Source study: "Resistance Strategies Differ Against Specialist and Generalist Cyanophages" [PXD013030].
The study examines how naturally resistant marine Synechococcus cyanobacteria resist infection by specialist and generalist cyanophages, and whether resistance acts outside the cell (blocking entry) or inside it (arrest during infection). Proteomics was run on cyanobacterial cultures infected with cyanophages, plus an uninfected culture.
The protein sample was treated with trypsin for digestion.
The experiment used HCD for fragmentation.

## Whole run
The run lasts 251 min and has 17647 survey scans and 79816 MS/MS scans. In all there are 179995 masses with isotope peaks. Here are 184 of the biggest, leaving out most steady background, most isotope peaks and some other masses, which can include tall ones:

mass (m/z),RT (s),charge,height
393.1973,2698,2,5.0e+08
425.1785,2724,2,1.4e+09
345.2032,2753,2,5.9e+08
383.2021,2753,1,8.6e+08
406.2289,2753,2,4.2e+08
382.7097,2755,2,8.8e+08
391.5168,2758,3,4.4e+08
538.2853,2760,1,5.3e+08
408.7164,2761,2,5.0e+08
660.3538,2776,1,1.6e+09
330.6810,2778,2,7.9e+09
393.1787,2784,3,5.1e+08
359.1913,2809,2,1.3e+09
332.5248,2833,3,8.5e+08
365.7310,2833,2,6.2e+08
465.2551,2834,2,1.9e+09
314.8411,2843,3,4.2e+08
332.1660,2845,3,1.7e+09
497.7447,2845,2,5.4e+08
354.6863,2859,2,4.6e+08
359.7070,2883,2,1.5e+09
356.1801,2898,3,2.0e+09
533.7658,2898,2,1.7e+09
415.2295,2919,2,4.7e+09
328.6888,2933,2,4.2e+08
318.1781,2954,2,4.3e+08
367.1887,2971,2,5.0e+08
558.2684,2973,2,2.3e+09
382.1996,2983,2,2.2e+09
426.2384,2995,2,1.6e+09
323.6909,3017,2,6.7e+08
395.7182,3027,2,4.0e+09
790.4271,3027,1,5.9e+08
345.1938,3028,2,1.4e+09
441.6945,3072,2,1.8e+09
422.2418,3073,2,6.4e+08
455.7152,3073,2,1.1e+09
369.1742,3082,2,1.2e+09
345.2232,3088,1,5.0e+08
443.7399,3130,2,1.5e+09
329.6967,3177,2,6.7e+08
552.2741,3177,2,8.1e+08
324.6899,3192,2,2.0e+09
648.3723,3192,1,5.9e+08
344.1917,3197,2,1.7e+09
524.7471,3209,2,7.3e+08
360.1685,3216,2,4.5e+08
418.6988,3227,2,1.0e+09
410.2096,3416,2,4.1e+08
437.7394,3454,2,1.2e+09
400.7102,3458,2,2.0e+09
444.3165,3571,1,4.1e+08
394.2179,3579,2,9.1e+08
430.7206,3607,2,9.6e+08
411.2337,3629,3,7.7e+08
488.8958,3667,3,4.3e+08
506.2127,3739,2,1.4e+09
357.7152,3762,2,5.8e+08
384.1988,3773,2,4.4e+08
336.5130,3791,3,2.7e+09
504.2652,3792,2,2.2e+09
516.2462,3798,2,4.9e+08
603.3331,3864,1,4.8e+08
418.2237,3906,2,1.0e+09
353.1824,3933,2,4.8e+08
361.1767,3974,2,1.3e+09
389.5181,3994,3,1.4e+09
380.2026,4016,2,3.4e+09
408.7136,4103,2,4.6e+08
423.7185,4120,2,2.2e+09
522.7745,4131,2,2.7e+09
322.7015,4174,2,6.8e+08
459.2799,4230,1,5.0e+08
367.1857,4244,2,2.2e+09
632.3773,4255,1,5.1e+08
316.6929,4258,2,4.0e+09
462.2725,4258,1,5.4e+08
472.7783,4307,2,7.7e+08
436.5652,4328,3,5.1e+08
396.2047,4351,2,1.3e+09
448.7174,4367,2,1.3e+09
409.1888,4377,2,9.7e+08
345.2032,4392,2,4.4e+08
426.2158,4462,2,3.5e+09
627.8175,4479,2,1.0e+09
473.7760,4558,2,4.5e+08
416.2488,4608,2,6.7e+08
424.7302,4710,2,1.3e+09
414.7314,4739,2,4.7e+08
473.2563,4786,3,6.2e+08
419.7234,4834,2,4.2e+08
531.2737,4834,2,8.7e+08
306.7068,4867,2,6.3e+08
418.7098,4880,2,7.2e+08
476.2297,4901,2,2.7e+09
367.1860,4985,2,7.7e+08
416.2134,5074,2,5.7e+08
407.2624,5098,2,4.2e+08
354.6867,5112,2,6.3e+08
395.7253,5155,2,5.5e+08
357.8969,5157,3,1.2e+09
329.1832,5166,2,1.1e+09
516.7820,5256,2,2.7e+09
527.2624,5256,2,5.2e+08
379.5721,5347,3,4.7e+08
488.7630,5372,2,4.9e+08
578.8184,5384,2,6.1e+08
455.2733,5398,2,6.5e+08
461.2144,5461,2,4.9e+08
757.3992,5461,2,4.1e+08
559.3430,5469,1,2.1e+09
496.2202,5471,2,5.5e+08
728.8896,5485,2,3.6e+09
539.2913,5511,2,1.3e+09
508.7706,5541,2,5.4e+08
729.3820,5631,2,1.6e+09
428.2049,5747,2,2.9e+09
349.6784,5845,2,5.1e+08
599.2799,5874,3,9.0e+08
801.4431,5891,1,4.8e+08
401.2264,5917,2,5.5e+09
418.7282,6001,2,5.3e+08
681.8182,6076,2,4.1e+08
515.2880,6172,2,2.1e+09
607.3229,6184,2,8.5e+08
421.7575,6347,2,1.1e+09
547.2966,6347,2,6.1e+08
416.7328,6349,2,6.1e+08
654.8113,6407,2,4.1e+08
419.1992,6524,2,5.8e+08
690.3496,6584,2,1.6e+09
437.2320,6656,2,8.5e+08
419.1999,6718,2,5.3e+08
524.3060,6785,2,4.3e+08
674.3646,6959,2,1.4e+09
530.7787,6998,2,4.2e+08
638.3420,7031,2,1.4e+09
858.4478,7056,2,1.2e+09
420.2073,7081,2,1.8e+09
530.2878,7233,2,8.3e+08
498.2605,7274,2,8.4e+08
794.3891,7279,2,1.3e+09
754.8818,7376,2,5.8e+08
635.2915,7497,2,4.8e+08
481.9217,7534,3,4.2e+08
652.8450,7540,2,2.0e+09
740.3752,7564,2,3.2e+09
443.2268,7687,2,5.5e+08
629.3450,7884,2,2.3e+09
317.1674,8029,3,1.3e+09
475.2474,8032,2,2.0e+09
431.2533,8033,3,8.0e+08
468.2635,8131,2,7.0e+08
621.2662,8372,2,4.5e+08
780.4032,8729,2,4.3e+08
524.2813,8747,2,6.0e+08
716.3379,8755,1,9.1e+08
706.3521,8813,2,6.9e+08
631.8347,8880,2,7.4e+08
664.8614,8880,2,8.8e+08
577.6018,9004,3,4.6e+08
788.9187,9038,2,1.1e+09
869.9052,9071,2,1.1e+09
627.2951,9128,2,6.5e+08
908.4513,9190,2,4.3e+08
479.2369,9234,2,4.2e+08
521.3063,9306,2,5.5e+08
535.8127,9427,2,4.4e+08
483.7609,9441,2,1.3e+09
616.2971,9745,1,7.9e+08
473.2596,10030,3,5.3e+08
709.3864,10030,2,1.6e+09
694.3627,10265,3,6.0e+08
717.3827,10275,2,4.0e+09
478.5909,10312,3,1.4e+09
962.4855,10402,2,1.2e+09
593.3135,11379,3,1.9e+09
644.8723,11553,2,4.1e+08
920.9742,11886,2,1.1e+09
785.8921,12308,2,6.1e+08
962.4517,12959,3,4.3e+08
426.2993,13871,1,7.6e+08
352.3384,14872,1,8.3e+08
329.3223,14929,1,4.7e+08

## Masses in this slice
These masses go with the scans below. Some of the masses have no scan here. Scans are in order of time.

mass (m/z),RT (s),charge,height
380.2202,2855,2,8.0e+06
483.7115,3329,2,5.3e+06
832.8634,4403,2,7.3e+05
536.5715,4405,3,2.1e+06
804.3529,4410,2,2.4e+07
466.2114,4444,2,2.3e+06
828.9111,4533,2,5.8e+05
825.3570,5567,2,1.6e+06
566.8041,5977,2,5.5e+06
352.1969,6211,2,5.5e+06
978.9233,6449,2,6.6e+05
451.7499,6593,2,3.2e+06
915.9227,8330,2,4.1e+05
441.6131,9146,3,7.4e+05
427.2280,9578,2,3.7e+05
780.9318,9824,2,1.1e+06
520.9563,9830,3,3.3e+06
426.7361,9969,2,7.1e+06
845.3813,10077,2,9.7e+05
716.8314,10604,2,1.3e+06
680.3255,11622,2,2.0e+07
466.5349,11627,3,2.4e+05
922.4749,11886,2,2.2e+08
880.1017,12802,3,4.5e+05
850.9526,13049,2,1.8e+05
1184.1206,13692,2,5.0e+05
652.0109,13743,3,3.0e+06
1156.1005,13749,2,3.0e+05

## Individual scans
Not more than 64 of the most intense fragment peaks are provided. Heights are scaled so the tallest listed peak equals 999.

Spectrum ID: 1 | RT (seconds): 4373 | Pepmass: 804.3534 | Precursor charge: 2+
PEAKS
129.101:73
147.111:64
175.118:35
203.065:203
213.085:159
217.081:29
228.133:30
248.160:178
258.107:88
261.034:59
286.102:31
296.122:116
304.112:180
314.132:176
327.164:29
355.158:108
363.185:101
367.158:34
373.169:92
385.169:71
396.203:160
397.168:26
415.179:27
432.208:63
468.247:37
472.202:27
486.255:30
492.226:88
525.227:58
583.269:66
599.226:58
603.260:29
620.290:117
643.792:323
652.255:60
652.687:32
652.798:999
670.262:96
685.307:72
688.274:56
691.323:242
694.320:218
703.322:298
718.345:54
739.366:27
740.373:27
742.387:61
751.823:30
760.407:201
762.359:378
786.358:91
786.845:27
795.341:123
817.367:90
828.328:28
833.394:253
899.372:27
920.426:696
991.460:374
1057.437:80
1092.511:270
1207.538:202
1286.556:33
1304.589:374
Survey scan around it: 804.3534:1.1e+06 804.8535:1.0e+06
Assigned peaks: 147.111 = y1 | 248.160 = y2 | 363.185 = y3 | 492.226 = y4 | 620.290 = y5 | 691.323 = y6 | 762.359 = y7 | 833.394 = y8 | 920.426 = y9 | 991.460 = y10 | 1092.511 = y11 | 1207.538 = y12 | 1304.589 = y13 | 652.798 = y13++ | 703.322 = y14++ | 203.065 = b2 | 304.112 = b3 | 688.274 = b7 | 129.101 = y1-H2O | 603.260 = y5-NH3 | 643.792 = y13-H2O++ | 694.320 = y14-H2O++ | 751.823 = y15-H2O++ | 286.102 = b3-H2O | 599.226 = b6-H2O | 670.262 = b7-H2O | 828.328 = b9-H2O | 899.372 = b10-H2O | 795.341 = precursor-H2O++ | 213.085 = internal PD | 217.081 = internal DT | 258.107 = internal QE | 296.122 = internal DTP-H2O | 314.132 = internal DTP | 385.169 = internal PDTA | 415.179 = internal TPDT | 472.202 = internal PDTAS
Plausible peptides: {"SDTPDTASAAAQEDTK": "confident"}

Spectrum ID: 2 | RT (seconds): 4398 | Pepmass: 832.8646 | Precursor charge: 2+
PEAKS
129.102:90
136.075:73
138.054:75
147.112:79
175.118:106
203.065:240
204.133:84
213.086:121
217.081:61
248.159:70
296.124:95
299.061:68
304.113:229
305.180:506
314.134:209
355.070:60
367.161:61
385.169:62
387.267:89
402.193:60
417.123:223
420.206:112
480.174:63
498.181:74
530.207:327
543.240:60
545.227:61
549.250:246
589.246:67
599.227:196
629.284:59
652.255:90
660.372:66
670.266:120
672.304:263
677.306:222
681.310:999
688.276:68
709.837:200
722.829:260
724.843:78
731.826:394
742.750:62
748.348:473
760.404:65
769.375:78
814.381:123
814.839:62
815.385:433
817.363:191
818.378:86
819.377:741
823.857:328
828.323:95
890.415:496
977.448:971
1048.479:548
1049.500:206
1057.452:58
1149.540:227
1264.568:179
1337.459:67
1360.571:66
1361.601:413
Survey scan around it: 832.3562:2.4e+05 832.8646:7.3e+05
Compared with scan 1, the neutral mass is about 57.02 Da heavier. Recurring here: that scan's b2, b3, b7, y1 and y2. Moved by the same mass: that scan's y3 to 420.206, y4 to 549.250, y5 to 677.306, y6 to 748.348, y7 to 819.377.
Assigned peaks: 147.112 = y1 | 248.159 = y2 | 420.206 = y3 | 549.250 = y4 | 677.306 = y5 | 748.348 = y6 | 819.377 = y7 | 890.415 = y8 | 977.448 = y9 | 1048.479 = y10 | 1149.540 = y11 | 1264.568 = y12 | 1361.601 = y13 | 681.310 = y13++ | 731.826 = y14++ | 203.065 = b2 | 304.113 = b3 | 688.276 = b7 | 129.102 = y1-H2O | 402.193 = y3-H2O | 672.304 = y13-H2O++ | 722.829 = y14-H2O++ | 498.181 = b5-H2O | 599.227 = b6-H2O | 670.266 = b7-H2O | 828.323 = b9-H2O | 823.857 = precursor-H2O++ | 213.086 = internal PD | 217.081 = internal DT | 296.124 = internal DTP-H2O | 314.134 = internal DTP | 385.169 = internal PDTA | 543.240 = internal PDTASA
Plausible peptides: {"SDTPDTASAAAQED(cam)TK": "possible", "SDTPDTASAAAQEDTK(cam)": "unlikely"}

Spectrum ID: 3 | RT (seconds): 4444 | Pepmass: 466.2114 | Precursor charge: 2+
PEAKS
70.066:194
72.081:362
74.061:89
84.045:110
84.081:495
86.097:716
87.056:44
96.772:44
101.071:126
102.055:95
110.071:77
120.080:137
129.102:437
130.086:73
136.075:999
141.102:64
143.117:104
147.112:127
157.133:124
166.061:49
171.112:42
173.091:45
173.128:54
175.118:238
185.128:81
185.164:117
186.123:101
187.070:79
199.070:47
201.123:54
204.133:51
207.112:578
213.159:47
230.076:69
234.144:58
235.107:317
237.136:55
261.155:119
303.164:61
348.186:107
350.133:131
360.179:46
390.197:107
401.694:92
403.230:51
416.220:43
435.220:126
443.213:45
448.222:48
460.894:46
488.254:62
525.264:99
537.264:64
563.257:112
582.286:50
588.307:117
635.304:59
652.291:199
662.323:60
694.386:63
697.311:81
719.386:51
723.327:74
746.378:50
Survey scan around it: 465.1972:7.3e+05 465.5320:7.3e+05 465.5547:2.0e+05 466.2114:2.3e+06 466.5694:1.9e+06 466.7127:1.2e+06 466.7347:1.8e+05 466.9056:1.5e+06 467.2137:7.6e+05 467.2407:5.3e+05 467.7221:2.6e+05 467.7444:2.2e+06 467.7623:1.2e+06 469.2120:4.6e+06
Assigned peaks: 261.155 = y2 | 348.186 = y3 | 435.220 = y4 | 582.286 = y5 | 697.311 = y6 | 235.107 = b2 | 350.133 = b3 | 207.112 = a2 | 303.164 = internal SSK | 84.081 = imm(K-NH3) | 87.056 = imm(N) | 120.080 = imm(F) | 136.075 = imm(Y)
Plausible peptides: {"YADFSSKN": "likely"}

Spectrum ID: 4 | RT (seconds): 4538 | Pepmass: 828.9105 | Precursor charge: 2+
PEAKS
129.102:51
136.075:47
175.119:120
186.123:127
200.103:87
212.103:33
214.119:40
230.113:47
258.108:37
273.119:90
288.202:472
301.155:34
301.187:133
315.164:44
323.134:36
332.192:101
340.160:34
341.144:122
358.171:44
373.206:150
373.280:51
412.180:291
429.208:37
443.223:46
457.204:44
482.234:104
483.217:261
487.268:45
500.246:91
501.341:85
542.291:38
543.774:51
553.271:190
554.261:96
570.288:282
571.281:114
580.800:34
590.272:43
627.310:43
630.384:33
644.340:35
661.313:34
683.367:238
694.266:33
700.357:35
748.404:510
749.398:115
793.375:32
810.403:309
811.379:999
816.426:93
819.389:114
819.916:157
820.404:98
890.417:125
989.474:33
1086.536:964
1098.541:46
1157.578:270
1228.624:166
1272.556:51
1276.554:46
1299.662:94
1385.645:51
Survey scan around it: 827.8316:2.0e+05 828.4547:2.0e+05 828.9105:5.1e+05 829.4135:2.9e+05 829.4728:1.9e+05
Assigned peaks: 332.192 = y2 | 590.272 = y4 | 661.313 = y5 | 819.389 = y7 | 890.417 = y8 | 1086.536 = y10 | 543.774 = y10++ | 1157.578 = y11 | 1228.624 = y12 | 1299.662 = y13 | 230.113 = b2 | 358.171 = b3 | 429.208 = b4 | 500.246 = b5 | 571.281 = b6 | 186.123 = y1-H2O | 315.164 = y2-NH3 | 443.223 = y3-H2O | 570.288 = y11-H2O++ | 212.103 = b2-H2O | 340.160 = b3-H2O | 341.144 = b3-NH3 | 412.180 = b4-NH3 | 482.234 = b5-H2O | 483.217 = b5-NH3 | 553.271 = b6-H2O | 554.261 = b6-NH3 | 749.398 = b8-H2O | 819.916 = precursor-H2O++ | 820.404 = precursor-NH3++ | 200.103 = internal QA | 214.119 = internal AAA | 258.108 = internal EQ
Plausible peptides: {"QTQAAAPVAASAEEQK(cam)": "possible"}

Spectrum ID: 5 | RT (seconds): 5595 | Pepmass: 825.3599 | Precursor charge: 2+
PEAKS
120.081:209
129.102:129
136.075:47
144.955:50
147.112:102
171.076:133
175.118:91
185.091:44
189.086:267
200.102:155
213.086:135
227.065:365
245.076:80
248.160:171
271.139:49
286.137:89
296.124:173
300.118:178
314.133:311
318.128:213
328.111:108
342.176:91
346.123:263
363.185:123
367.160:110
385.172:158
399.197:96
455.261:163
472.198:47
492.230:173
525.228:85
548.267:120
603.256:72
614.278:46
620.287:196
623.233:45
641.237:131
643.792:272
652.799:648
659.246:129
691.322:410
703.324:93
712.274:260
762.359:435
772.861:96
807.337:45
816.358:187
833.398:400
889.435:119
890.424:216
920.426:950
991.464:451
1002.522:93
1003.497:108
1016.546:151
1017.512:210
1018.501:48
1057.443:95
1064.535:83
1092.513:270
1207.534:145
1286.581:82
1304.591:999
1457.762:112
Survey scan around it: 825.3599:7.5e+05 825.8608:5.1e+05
Against scan 1, this peptide measures about 42.01 Da heavier. The peaks in common include that scan's y8, y9, y10, y11, y12, y13, y13++ and y14++. Shifted by that mass: that scan's b2 to 245.076, b3 to 346.123.
Assigned peaks: 147.112 = y1 | 248.160 = y2 | 363.185 = y3 | 492.230 = y4 | 620.287 = y5 | 691.322 = y6 | 762.359 = y7 | 833.398 = y8 | 920.426 = y9 | 991.464 = y10 | 1092.513 = y11 | 1207.534 = y12 | 1304.591 = y13 | 652.799 = y13++ | 703.324 = y14++ | 245.076 = b2 | 346.123 = b3 | 659.246 = b6 | 129.102 = y1-H2O | 603.256 = y5-NH3 | 1286.581 = y13-H2O | 643.792 = y13-H2O++ | 227.065 = b2-H2O | 328.111 = b3-H2O | 641.237 = b6-H2O | 712.274 = b7-H2O | 318.128 = a3 | 816.358 = precursor-H2O++ | 185.091 = internal PD-CO | 200.102 = internal AQ | 213.086 = internal PD | 271.139 = internal AAQ | 296.124 = internal DTP-H2O | 314.133 = internal DTP | 342.176 = internal AAAQ | 385.172 = internal PDTA | 472.198 = internal PDTAS
Plausible peptides: {"(ac)-SDTPDTASAAAQEDTK": "confident"}

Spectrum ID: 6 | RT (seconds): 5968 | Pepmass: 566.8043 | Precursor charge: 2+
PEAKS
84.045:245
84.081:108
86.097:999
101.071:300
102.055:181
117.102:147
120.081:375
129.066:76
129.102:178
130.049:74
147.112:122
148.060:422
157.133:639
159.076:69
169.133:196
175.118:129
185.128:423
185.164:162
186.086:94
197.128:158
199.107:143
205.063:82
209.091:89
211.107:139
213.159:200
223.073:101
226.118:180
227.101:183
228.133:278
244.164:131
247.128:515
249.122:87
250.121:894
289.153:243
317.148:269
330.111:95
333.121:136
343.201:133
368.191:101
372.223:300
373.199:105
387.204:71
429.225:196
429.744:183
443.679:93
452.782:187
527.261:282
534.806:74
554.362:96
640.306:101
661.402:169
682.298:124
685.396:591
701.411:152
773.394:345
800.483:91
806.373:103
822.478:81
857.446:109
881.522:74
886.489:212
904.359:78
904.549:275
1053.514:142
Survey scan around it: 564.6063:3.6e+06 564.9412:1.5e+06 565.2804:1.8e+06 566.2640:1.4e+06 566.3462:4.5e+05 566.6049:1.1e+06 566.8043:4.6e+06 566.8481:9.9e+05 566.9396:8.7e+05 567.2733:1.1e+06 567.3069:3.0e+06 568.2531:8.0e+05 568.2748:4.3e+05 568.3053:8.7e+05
Assigned peaks: 148.060 = y1 | 247.128 = y2 | 701.411 = y6 | 800.483 = y7 | 129.066 = b2 | 186.086 = b3 | 333.121 = b4 | 773.394 = b8 | 387.204 = b8++ | 130.049 = y1-H2O | 368.191 = b5-CH4SO | 822.478 = b9-CH4SO | 101.071 = a2 | 534.806 = precursor-CH4SO++ | 84.045 = imm(E-H2O) | 86.097 = imm(L/I) | 102.055 = imm(E)
Plausible peptides: {"GAGM(ox)VGK(cam)VIVE": "likely"}

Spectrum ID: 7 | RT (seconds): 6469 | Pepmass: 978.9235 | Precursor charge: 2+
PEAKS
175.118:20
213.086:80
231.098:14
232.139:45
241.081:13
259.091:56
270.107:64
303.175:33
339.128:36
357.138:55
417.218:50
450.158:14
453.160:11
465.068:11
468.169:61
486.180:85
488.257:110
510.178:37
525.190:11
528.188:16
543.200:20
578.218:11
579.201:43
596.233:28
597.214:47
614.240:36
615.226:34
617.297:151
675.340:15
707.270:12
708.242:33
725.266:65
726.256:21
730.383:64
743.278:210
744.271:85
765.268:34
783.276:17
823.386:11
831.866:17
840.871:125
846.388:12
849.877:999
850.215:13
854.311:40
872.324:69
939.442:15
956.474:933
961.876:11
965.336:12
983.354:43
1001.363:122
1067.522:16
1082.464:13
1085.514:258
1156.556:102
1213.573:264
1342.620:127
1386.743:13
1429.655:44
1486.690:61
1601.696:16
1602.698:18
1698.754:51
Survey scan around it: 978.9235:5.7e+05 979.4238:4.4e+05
Assigned peaks: 175.118 = y1 | 232.139 = y2 | 303.175 = y3 | 417.218 = y4 | 488.257 = y5 | 617.297 = y6 | 730.383 = y7 | 956.474 = y9 | 1085.514 = y10 | 1156.556 = y11 | 1213.573 = y12 | 1342.620 = y13 | 1429.655 = y14 | 1601.696 = y16 | 1698.754 = y17 | 849.877 = y17++ | 259.091 = b2 | 528.188 = b5 | 615.226 = b6 | 744.271 = b7 | 872.324 = b9 | 1001.363 = b10 | 939.442 = y9-NH3 | 840.871 = y17-H2O++ | 241.081 = b2-H2O | 453.160 = b4-H2O | 510.178 = b5-H2O | 597.214 = b6-H2O | 726.256 = b7-H2O | 783.276 = b8-H2O | 854.311 = b9-H2O | 983.354 = b10-H2O | 231.098 = a2 | 213.086 = internal PD | 270.107 = internal PDG | 357.138 = internal PDGS | 486.180 = internal PDGSE | 543.200 = internal PDGSEG | 1602.698 = y16 iso1
Plausible peptides: {"EEPDGSEGAEPEIEANAGR": "confident"}

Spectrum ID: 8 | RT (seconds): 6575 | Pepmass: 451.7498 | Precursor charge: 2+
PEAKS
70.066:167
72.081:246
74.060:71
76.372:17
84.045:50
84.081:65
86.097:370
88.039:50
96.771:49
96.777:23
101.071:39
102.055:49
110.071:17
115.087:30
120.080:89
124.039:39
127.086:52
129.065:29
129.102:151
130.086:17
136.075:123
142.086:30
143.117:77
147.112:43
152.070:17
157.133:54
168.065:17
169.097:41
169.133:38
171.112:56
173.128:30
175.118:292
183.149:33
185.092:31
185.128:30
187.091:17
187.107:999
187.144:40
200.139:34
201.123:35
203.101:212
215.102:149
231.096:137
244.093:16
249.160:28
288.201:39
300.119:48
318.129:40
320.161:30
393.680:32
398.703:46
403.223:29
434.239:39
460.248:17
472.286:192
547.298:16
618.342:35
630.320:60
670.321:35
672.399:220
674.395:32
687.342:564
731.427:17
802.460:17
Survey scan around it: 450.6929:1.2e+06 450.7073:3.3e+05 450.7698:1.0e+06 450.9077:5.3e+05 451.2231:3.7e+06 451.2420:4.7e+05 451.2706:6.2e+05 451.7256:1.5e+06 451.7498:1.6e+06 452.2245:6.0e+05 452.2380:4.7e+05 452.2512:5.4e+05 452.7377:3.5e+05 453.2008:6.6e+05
Assigned peaks: 175.118 = y1 | 288.201 = y2 | 472.286 = y4 | 672.399 = y6 | 231.096 = b2 | 318.129 = b3 | 300.119 = b3-H2O | 74.060 = a1 | 203.101 = a2 | 70.066 = imm(P) | 84.045 = imm(E-H2O) | 86.097 = imm(L/I) | 102.055 = imm(E)
Plausible peptides: {"TESLPSIR": "confident"}

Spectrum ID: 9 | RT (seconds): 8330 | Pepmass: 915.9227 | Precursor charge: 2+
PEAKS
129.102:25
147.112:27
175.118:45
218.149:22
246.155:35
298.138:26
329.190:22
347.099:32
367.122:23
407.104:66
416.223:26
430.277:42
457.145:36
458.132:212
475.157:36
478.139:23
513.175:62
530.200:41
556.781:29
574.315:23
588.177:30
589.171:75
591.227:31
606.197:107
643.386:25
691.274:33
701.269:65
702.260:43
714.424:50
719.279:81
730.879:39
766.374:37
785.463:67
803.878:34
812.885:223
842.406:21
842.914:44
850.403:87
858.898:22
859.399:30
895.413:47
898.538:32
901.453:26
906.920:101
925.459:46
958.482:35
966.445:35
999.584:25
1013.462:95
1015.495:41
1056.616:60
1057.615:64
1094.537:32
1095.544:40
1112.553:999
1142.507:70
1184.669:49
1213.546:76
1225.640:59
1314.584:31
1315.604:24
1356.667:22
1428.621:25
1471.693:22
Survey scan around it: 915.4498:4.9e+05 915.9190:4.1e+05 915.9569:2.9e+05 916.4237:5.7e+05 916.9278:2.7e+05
Assigned peaks: 147.112 = y1 | 218.149 = y2 | 574.315 = y5 | 901.453 = y8 | 958.482 = y9 | 1015.495 = y10 | 1112.553 = y11 | 556.781 = y11++ | 1225.640 = y12 | 1356.667 = y13 | 1471.693 = y14 | 475.157 = b4 | 606.197 = b5 | 719.279 = b6 | 129.102 = y1-H2O | 1094.537 = y11-H2O | 1095.544 = y11-NH3 | 457.145 = b4-H2O | 458.132 = b4-NH3 | 588.177 = b5-H2O | 589.171 = b5-NH3 | 701.269 = b6-H2O | 702.260 = b6-NH3 | 906.920 = precursor-H2O++ | 347.099 = internal AC(cam)D | 407.104 = internal C(cam)DM | 478.139 = internal AC(cam)DM
Plausible peptides: {"QAC(cam)DMIPGGPTENLEAK": "confident"}
Probably mixed in: DSISNTAEYGDYVSGPR/2 at m/z 915.91, with 175.118 = y1 | 329.190 = y3 | 416.223 = y4 | 850.403 = y8 | 1013.462 = y9 | 1142.507 = y10 | 1213.546 = y11 | 1314.584 = y12 | 1428.621 = y13

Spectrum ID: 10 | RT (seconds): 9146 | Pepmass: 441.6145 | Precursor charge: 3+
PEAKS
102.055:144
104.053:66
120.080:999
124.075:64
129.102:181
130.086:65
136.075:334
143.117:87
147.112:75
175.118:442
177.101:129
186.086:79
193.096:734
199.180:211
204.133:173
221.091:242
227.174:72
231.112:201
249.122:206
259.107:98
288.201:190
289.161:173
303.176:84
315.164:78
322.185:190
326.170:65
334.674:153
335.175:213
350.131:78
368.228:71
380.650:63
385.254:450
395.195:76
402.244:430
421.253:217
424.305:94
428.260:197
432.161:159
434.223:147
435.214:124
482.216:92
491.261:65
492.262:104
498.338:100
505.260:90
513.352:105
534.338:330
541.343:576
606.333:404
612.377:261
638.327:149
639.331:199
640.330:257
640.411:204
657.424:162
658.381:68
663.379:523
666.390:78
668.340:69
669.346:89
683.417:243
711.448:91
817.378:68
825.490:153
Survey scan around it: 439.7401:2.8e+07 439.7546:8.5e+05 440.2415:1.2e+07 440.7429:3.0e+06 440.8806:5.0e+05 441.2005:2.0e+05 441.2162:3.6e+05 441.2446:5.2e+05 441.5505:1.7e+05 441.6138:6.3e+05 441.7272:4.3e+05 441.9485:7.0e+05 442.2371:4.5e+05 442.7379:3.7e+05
Assigned peaks: 175.118 = y1 | 288.201 = y2 | 385.254 = y3 | 498.338 = y4 | 612.377 = y5 | 683.417 = y6 | 428.260 = b4 | 541.343 = b5 | 640.411 = b6 | 711.448 = b7 | 825.490 = b8 | 368.228 = y3-NH3 | 666.390 = y6-NH3 | 120.080 = b2-NH3++ | 513.352 = a5
Plausible peptides: {"RVTALVANLPIR": "confident"}

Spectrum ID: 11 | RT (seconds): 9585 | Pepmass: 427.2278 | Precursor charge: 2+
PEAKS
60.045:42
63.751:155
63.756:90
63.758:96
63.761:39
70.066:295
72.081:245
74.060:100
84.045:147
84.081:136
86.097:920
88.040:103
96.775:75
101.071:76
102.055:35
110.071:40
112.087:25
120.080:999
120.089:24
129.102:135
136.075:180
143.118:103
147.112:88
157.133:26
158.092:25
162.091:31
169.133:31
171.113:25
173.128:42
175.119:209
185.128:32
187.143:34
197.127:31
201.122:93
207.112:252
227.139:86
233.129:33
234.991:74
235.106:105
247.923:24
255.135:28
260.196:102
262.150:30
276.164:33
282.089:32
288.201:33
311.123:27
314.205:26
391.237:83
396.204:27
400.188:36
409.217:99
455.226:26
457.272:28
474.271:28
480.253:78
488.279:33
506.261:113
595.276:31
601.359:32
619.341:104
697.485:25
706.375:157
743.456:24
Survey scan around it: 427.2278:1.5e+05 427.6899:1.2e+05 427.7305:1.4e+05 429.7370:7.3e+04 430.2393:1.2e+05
Assigned peaks: 147.112 = y1 | 260.196 = y2 | 391.237 = y3 | 506.261 = y4 | 619.341 = y5 | 706.375 = y6 | 235.106 = b2 | 129.102 = y1-H2O | 207.112 = a2 | 173.128 = internal SL-CO | 201.122 = internal SL | 60.045 = imm(S) | 84.081 = imm(K-NH3) | 86.097 = imm(L/I) | 120.080 = imm(F)
Plausible peptides: {"FSLN(deam)MLK": "probable"}

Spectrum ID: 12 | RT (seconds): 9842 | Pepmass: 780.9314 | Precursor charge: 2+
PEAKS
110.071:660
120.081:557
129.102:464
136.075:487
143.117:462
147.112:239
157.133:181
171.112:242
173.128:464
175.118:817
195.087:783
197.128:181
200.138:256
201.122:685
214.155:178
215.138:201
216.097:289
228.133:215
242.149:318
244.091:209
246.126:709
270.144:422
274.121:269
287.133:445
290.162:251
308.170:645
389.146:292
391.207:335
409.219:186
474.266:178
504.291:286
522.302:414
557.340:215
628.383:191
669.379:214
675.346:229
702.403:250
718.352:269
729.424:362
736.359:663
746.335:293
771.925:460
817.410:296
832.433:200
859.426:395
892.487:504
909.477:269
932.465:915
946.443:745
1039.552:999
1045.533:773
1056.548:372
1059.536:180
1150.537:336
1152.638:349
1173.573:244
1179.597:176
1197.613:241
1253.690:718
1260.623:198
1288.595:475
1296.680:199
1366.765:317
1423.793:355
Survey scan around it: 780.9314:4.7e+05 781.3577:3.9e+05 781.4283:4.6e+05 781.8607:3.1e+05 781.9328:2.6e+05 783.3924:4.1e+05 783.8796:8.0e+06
Assigned peaks: 175.118 = y1 | 557.340 = y5 | 628.383 = y6 | 729.424 = y7 | 892.487 = y8 | 1039.552 = y9 | 1152.638 = y10 | 1253.690 = y11 | 1366.765 = y12 | 1423.793 = y13 | 195.087 = b2 | 308.170 = b3 | 409.219 = b4 | 522.302 = b5 | 832.433 = b7 | 290.162 = b3-H2O | 391.207 = b4-H2O | 504.291 = b5-H2O | 771.925 = precursor-H2O++ | 143.117 = internal GI-CO | 171.112 = internal GI | 197.128 = internal IT-H2O | 215.138 = internal IT | 270.144 = internal TAP | 110.071 = imm(H) | 120.081 = imm(F) | 136.075 = imm(Y)
Plausible peptides: {"HGITIFYTAPTAIR": "confident"}

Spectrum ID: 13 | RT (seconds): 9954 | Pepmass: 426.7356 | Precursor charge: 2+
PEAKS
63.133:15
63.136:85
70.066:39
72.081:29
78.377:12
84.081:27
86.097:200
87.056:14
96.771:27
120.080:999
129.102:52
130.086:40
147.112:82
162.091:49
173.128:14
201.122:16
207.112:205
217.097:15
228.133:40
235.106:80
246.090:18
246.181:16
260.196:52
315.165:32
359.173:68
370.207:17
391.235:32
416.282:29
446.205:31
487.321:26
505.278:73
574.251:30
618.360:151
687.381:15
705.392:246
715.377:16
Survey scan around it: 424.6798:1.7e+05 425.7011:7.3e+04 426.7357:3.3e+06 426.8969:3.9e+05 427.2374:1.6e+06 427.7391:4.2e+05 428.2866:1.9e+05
Relative to scan 11, the neutral mass is about 0.98 Da lighter. The peaks in common include scan 11's b2, y1, y2 and y3. Shifted by that mass: scan 11's y4 to 505.278, y5 to 618.360, y6 to 705.392.
Assigned peaks: 147.112 = y1 | 260.196 = y2 | 391.235 = y3 | 505.278 = y4 | 618.360 = y5 | 705.392 = y6 | 235.106 = b2 | 129.102 = y1-H2O | 130.086 = y1-NH3 | 687.381 = y6-H2O | 217.097 = b2-H2O | 207.112 = a2 | 173.128 = internal SL-CO | 201.122 = internal SL | 228.133 = internal LN | 246.090 = internal NM | 315.165 = internal SLN | 359.173 = internal LNM | 446.205 = internal SLNM | 84.081 = imm(K-NH3) | 86.097 = imm(L/I) | 87.056 = imm(N) | 120.080 = imm(F)
Plausible peptides: {"FSLNMLK": "confident"}

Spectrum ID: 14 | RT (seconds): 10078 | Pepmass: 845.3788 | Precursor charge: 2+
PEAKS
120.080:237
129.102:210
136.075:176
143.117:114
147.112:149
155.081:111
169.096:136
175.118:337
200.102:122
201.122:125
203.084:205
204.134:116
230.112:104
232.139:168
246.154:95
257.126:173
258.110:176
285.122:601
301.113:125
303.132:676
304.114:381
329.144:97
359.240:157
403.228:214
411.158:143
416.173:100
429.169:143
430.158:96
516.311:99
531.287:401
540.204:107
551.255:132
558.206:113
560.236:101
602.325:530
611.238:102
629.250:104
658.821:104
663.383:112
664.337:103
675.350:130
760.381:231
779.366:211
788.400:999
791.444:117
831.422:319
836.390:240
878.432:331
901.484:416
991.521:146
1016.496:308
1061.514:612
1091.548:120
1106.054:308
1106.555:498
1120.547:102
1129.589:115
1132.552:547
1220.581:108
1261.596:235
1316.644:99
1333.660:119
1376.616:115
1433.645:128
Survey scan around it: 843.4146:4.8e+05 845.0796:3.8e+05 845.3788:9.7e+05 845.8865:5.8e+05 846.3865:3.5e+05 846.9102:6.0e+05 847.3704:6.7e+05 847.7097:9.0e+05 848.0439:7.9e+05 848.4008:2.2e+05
Assigned peaks: 175.118 = y1 | 246.154 = y2 | 359.240 = y3 | 531.287 = y5 | 602.325 = y6 | 788.400 = y7 | 901.484 = y8 | 1061.514 = y9 | 1132.552 = y10 | 1261.596 = y11 | 1376.616 = y12 | 1433.645 = y13 | 200.102 = b3 | 257.126 = b4 | 429.169 = b6 | 558.206 = b7 | 629.250 = b8 | 411.158 = b6-H2O | 540.204 = b7-H2O | 611.238 = b8-H2O | 301.113 = internal AGGD
Plausible peptides: {"AGAGGDEAC(cam)IWAGDLAR": "probable"}

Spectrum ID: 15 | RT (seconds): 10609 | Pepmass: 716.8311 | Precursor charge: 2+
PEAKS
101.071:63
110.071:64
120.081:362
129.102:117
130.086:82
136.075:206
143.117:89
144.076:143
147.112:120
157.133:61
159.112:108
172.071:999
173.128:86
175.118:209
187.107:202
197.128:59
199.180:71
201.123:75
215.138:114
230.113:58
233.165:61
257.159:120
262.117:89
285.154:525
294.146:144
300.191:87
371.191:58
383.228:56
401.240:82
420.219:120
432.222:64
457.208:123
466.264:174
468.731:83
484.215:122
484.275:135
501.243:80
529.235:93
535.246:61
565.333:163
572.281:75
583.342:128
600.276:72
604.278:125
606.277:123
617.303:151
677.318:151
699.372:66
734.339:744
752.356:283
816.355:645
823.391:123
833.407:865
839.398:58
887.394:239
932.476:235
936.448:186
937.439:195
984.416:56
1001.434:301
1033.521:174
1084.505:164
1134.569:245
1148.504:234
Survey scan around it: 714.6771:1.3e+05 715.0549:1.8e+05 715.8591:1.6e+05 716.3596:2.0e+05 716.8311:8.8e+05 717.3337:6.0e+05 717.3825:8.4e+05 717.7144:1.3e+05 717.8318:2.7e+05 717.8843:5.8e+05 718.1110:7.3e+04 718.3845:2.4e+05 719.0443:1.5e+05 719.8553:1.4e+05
Assigned peaks: 147.112 = y1 | 294.146 = y2 | 457.208 = y3 | 604.278 = y4 | 816.355 = y6 | 887.394 = y7 | 1001.434 = y8 | 1148.504 = y9 | 172.071 = b2 | 285.154 = b3 | 432.222 = b4 | 617.303 = b6 | 129.102 = y1-H2O | 130.086 = y1-NH3 | 752.356 = y6-CH4SO | 823.391 = y7-CH4SO | 937.439 = y8-CH4SO | 984.416 = y8-NH3 | 1084.505 = y9-CH4SO | 529.235 = b5-NH3 | 600.276 = b6-NH3 | 144.076 = a2 | 257.159 = a3 | 262.117 = internal FN | 120.081 = imm(F) | 136.075 = imm(Y)
Plausible peptides: {"(cam)-GGLFNAPDFYM(ox)K": "likely"}

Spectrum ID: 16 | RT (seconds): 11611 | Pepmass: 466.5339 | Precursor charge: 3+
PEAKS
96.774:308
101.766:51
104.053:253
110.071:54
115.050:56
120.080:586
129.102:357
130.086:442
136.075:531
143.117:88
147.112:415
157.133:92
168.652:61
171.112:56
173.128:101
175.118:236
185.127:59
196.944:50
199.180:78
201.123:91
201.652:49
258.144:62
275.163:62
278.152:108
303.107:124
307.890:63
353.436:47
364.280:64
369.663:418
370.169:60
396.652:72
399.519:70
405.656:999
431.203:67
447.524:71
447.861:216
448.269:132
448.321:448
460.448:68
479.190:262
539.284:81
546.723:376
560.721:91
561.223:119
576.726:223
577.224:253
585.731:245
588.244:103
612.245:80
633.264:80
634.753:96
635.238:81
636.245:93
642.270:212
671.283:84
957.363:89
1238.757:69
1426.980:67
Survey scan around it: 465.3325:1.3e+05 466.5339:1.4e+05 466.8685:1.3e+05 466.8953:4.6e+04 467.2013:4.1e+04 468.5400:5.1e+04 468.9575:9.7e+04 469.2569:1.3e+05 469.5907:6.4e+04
Assigned peaks: 147.112 = y1 | 278.152 = y2 | 585.731 = y9++ | 642.270 = y10++ | 447.524 = y11+++ | 115.050 = b2 | 129.102 = y1-H2O | 130.086 = y1-NH3 | 576.726 = y9-H2O++ | 633.264 = y10-H2O++ | 104.053 = imm(M) | 120.080 = imm(F) | 136.075 = imm(Y) | 577.224 = y9-H2O++ iso1
Plausible peptides: {"GGLFNAPDFYMK with a calcium ion in place of two protons (+37.947 Da) (unlocalised)": "possible"}

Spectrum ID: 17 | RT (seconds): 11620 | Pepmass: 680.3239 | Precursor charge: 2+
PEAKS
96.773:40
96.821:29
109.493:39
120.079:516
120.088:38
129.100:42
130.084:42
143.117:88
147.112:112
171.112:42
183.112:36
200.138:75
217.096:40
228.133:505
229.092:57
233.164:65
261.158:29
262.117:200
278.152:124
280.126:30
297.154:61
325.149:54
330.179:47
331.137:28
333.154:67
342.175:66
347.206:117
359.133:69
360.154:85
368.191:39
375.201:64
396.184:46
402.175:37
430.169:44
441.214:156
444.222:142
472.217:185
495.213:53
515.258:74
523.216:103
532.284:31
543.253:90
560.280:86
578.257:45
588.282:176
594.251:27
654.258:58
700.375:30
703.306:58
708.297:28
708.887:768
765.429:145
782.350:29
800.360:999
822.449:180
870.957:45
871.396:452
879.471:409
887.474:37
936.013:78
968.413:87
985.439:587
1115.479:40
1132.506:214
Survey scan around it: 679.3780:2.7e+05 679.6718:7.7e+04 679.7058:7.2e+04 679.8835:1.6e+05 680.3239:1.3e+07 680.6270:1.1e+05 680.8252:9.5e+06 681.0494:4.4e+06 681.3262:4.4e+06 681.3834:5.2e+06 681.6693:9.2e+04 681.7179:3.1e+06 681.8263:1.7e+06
Assigned peaks: 147.112 = y1 | 278.152 = y2 | 441.214 = y3 | 588.282 = y4 | 703.306 = y5 | 800.360 = y6 | 871.396 = y7 | 985.439 = y8 | 1132.506 = y9 | 228.133 = b3 | 375.201 = b4 | 560.280 = b6 | 129.100 = y1-H2O | 130.084 = y1-NH3 | 782.350 = y6-H2O | 968.413 = y8-NH3 | 1115.479 = y9-NH3 | 472.217 = b5-NH3 | 543.253 = b6-NH3 | 200.138 = a3 | 347.206 = a4 | 532.284 = a6 | 143.117 = internal GL-CO | 171.112 = internal GL | 233.164 = internal LF-CO | 261.158 = internal LF | 262.117 = internal FN | 333.154 = internal FNA | 360.154 = internal PDF | 523.216 = internal PDFY | 654.258 = internal PDFYM | 120.079 = imm(F)
Plausible peptides: {"GGLFNAPDFYMK": "confident"}

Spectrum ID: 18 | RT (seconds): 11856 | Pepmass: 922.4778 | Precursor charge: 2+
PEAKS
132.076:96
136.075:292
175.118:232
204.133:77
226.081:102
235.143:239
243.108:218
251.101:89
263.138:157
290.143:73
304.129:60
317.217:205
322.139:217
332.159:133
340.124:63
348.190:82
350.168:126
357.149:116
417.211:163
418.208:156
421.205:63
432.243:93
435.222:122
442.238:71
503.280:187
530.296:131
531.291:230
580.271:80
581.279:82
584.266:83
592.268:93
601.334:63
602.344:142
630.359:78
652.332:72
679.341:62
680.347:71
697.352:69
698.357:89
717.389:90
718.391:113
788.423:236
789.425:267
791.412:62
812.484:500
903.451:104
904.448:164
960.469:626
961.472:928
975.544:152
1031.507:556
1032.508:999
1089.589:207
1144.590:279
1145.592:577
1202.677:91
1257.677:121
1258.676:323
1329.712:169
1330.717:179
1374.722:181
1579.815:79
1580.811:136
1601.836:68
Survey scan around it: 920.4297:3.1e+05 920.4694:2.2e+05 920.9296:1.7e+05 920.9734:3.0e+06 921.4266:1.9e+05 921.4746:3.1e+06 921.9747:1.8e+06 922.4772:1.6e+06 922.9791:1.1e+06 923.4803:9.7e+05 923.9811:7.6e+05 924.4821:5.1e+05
Assigned peaks: no ion series assigned
Plausible peptides: unknown
Several fragments fit a peptide of similar m/z: YVSYALLAGDASVLQDR/2 at m/z 920.97, with 175.118 = y1 | 263.138 = b2 | 290.143 = y2 | 350.168 = b3 | 418.208 = y3 | 531.291 = y4 | 630.359 = y5 | 697.352 = b6 | 717.389 = y6 | 788.423 = y7 | 903.451 = y8 | 960.469 = y9 | 1031.507 = y10 | 1144.590 = y11 | 1257.677 = y12

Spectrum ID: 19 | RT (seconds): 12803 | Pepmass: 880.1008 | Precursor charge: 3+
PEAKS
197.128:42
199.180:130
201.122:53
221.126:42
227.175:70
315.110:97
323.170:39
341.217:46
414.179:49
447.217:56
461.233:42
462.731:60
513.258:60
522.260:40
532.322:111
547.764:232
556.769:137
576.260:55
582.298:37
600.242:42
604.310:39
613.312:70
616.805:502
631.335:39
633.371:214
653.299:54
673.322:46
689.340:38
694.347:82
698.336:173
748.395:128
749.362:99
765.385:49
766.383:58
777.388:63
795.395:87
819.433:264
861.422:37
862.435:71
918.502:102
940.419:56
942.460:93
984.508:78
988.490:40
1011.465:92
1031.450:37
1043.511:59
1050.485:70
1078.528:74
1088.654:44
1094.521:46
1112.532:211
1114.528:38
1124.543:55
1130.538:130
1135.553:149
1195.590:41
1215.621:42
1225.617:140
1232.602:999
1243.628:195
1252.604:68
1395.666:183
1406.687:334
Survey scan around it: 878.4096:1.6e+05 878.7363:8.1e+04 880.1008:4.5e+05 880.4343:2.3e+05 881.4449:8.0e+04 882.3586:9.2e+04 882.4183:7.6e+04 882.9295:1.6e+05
Assigned peaks: 532.322 = y4 | 633.371 = y5 | 748.395 = y6 | 819.433 = y7 | 918.502 = y8 | 1078.528 = y9 | 1135.553 = y10 | 1232.602 = y11 | 616.805 = y11++ | 1395.666 = y12 | 698.336 = y12++ | 694.347 = b7 | 795.395 = b8 | 942.460 = b9 | 1043.511 = b10 | 522.260 = b10++ | 1130.538 = b11 | 1243.628 = b12 | 1406.687 = b13 | 777.388 = b8-H2O | 462.731 = b9-H2O++ | 513.258 = b10-H2O++ | 1112.532 = b11-H2O | 556.769 = b11-H2O++ | 1225.617 = b12-H2O | 613.312 = b12-H2O++ | 201.122 = internal SL | 315.110 = internal PGC(cam) | 414.179 = internal PGC(cam)V | 600.242 = internal PGC(cam)VAD
Plausible peptides: {"LHGESGITFTSLYPGC(cam)VADTPLFR": "confident"}

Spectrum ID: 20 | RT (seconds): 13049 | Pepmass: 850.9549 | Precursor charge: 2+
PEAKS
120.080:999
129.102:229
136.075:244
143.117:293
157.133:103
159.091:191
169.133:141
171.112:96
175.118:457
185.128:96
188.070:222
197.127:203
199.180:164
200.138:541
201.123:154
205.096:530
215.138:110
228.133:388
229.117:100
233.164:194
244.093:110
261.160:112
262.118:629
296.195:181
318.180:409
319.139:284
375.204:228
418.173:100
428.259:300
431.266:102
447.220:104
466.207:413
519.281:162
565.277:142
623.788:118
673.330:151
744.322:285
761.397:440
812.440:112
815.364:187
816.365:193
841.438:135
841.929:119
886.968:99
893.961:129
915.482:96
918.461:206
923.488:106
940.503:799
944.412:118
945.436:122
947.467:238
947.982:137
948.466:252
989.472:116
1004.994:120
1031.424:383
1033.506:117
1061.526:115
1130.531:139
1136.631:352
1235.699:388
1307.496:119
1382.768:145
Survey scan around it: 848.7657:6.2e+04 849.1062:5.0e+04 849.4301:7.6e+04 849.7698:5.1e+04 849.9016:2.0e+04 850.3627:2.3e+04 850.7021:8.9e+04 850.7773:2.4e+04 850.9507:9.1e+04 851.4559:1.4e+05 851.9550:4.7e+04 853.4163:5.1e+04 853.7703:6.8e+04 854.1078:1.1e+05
Assigned peaks: 205.096 = y1 | 262.118 = y2 | 319.139 = y3 | 466.207 = y4 | 565.277 = y5 | 761.397 = y7 | 841.438 = b7 | 940.503 = b8 | 519.281 = b9++ | 1136.631 = b10 | 1235.699 = b11 | 1382.768 = b12 | 923.488 = b8-NH3 | 296.195 = internal VPV | 120.080 = imm(F) | 159.091 = imm(W)
Plausible peptides: {"KLIDQDQVPVVFGGW": "confident"}

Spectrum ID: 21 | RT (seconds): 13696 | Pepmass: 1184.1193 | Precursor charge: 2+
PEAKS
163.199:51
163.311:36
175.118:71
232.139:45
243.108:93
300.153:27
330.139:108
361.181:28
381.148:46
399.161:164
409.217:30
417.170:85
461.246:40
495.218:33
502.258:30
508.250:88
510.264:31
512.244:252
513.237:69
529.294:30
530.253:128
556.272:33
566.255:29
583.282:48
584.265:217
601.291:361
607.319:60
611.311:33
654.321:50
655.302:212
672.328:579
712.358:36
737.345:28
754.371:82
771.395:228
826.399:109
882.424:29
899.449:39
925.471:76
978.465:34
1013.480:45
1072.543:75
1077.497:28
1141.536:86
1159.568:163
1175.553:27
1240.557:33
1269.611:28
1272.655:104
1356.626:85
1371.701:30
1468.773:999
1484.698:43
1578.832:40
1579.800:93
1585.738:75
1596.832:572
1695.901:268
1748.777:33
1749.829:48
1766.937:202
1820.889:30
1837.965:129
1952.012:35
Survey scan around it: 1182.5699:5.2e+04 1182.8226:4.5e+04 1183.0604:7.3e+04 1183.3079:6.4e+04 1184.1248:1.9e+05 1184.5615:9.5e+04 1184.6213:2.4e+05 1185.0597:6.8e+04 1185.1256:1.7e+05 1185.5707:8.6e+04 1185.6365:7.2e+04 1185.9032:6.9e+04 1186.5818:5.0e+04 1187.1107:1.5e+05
Assigned peaks: 175.118 = y1 | 409.217 = y3 | 510.264 = y4 | 611.311 = y5 | 712.358 = y6 | 826.399 = y7 | 925.471 = y8 | 1072.543 = y9 | 1159.568 = y10 | 1272.655 = y11 | 1468.773 = y13 | 1596.832 = y14 | 1695.901 = y15 | 1766.937 = y16 | 1837.965 = y17 | 243.108 = b2 | 330.139 = b3 | 417.170 = b4 | 530.253 = b5 | 601.291 = b6 | 672.328 = b7 | 771.395 = b8 | 899.449 = b9 | 1578.832 = y14-H2O | 1579.800 = y14-NH3 | 399.161 = b4-H2O | 512.244 = b5-H2O | 583.282 = b6-H2O | 584.265 = b6-NH3 | 654.321 = b7-H2O | 655.302 = b7-NH3 | 754.371 = b8-NH3 | 882.424 = b9-NH3 | 502.258 = a5
Plausible peptides: {"(cam)-ANSSLAAVQPVLSFVNTTTSFR": "possible"}

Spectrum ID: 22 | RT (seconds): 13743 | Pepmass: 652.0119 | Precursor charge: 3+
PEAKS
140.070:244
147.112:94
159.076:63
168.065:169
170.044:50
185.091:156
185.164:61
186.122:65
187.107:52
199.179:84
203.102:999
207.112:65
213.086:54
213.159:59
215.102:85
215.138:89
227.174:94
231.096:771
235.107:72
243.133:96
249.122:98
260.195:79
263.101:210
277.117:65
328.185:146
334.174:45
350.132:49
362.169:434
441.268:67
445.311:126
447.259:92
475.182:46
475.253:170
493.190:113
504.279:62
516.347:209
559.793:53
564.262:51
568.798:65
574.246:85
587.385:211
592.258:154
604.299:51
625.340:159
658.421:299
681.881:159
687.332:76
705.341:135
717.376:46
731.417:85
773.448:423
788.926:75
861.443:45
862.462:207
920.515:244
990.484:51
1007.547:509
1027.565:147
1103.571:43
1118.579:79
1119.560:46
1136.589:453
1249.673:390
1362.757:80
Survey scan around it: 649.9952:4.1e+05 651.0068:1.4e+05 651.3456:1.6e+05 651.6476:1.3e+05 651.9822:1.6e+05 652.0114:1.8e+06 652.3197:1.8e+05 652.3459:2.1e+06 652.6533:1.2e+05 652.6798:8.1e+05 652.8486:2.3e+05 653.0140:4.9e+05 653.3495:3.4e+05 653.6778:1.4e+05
Assigned peaks: 147.112 = y1 | 260.195 = y2 | 445.311 = y3 | 516.347 = y4 | 587.385 = y5 | 658.421 = y6 | 773.448 = y7 | 920.515 = y8 | 1007.547 = y9 | 504.279 = y9++ | 1136.589 = y10 | 568.798 = y10++ | 1249.673 = y11 | 625.340 = y11++ | 1362.757 = y12 | 681.881 = y12++ | 731.417 = y13++ | 788.926 = y14++ | 862.462 = y15++ | 231.096 = b2 | 493.190 = b4 | 592.258 = b5 | 705.341 = b6 | 1118.579 = y10-H2O | 1119.560 = y10-NH3 | 559.793 = y10-H2O++ | 213.086 = b2-H2O | 475.182 = b4-H2O | 574.246 = b5-H2O | 687.332 = b6-H2O | 203.102 = a2 | 564.262 = a5 | 185.164 = internal VI-CO | 187.107 = internal DV-CO | 199.179 = internal IL-CO | 207.112 = internal SF-CO | 213.159 = internal VI | 215.102 = internal DV | 215.138 = internal LE-CO | 227.174 = internal IL | 235.107 = internal SF | 243.133 = internal LE | 249.122 = internal EF-CO | 263.101 = internal FD | 277.117 = internal EF | 328.185 = internal DVI | 350.132 = internal SFD | 362.169 = internal FDV | 441.268 = internal DVIL | 475.253 = internal FDVI
Plausible peptides: {"TEFDVILESFDAAAK(cam)IK": "probable"}

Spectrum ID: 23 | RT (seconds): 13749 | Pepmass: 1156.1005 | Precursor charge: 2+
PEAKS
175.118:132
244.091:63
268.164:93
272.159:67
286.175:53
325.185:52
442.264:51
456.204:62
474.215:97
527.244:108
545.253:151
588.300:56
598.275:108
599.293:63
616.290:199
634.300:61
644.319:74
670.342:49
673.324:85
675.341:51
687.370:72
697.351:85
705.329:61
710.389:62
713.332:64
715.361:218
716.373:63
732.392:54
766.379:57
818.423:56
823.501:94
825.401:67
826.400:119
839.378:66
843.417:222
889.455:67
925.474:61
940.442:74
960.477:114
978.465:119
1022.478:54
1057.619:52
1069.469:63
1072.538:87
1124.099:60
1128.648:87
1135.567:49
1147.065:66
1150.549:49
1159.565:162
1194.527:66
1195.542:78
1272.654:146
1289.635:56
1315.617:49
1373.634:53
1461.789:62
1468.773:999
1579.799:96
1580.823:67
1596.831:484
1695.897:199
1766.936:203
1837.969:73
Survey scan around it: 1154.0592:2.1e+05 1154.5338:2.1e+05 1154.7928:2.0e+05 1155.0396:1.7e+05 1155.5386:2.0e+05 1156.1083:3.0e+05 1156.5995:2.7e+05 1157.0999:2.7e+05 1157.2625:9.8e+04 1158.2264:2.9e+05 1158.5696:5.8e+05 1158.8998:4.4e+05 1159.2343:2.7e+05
Assigned peaks: 175.118 = y1 | 826.400 = y7 | 925.474 = y8 | 1072.538 = y9 | 1159.565 = y10 | 1272.654 = y11 | 1468.773 = y13 | 1596.831 = y14 | 1695.897 = y15 | 1766.936 = y16 | 1837.969 = y17 | 474.215 = b5 | 545.253 = b6 | 616.290 = b7 | 715.361 = b8 | 843.417 = b9 | 1579.799 = y14-NH3 | 456.204 = b5-H2O | 527.244 = b6-H2O | 598.275 = b7-H2O | 697.351 = b8-H2O | 825.401 = b9-H2O | 588.300 = a7 | 272.159 = internal SLA | 325.185 = internal VQP
Plausible peptides: {"AN(deam)SSLAAVQPVLSFVNTTTSFR": "probable"}

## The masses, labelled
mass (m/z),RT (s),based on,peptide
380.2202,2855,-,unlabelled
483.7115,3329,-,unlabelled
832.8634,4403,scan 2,SDTPDTASAAAQED(cam)TK (uncertain)
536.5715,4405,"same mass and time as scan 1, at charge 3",SDTPDTASAAAQEDTK
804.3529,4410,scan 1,SDTPDTASAAAQEDTK
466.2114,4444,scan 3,YADFSSKN (uncertain)
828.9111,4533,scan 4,QTQAAAPVAASAEEQK(cam) (uncertain)
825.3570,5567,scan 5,(ac)-SDTPDTASAAAQEDTK
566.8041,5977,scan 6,GAGM(ox)VGK(cam)VIVE (uncertain)
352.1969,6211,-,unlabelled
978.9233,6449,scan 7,EEPDGSEGAEPEIEANAGR
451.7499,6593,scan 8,TESLPSIR
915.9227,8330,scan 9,QAC(cam)DMIPGGPTENLEAK
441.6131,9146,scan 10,RVTALVANLPIR
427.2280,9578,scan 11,FSLN(deam)MLK
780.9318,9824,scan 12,HGITIFYTAPTAIR
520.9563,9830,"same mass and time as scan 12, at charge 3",HGITIFYTAPTAIR
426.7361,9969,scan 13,FSLNMLK
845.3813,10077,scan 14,AGAGGDEAC(cam)IWAGDLAR
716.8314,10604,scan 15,(cam)-GGLFNAPDFYM(ox)K (uncertain)
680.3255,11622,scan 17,GGLFNAPDFYMK
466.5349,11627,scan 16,"GGLFNAPDFYMK plus a calcium ion in place of two protons (+37.947 Da), site not determined (only a guess)"
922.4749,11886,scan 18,unlabelled
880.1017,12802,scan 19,LHGESGITFTSLYPGC(cam)VADTPLFR
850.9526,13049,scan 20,KLIDQDQVPVVFGGW
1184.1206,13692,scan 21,(cam)-ANSSLAAVQPVLSFVNTTTSFR (uncertain)
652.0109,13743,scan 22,TEFDVILESFDAAAK(cam)IK
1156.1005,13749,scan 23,AN(deam)SSLAAVQPVLSFVNTTTSFR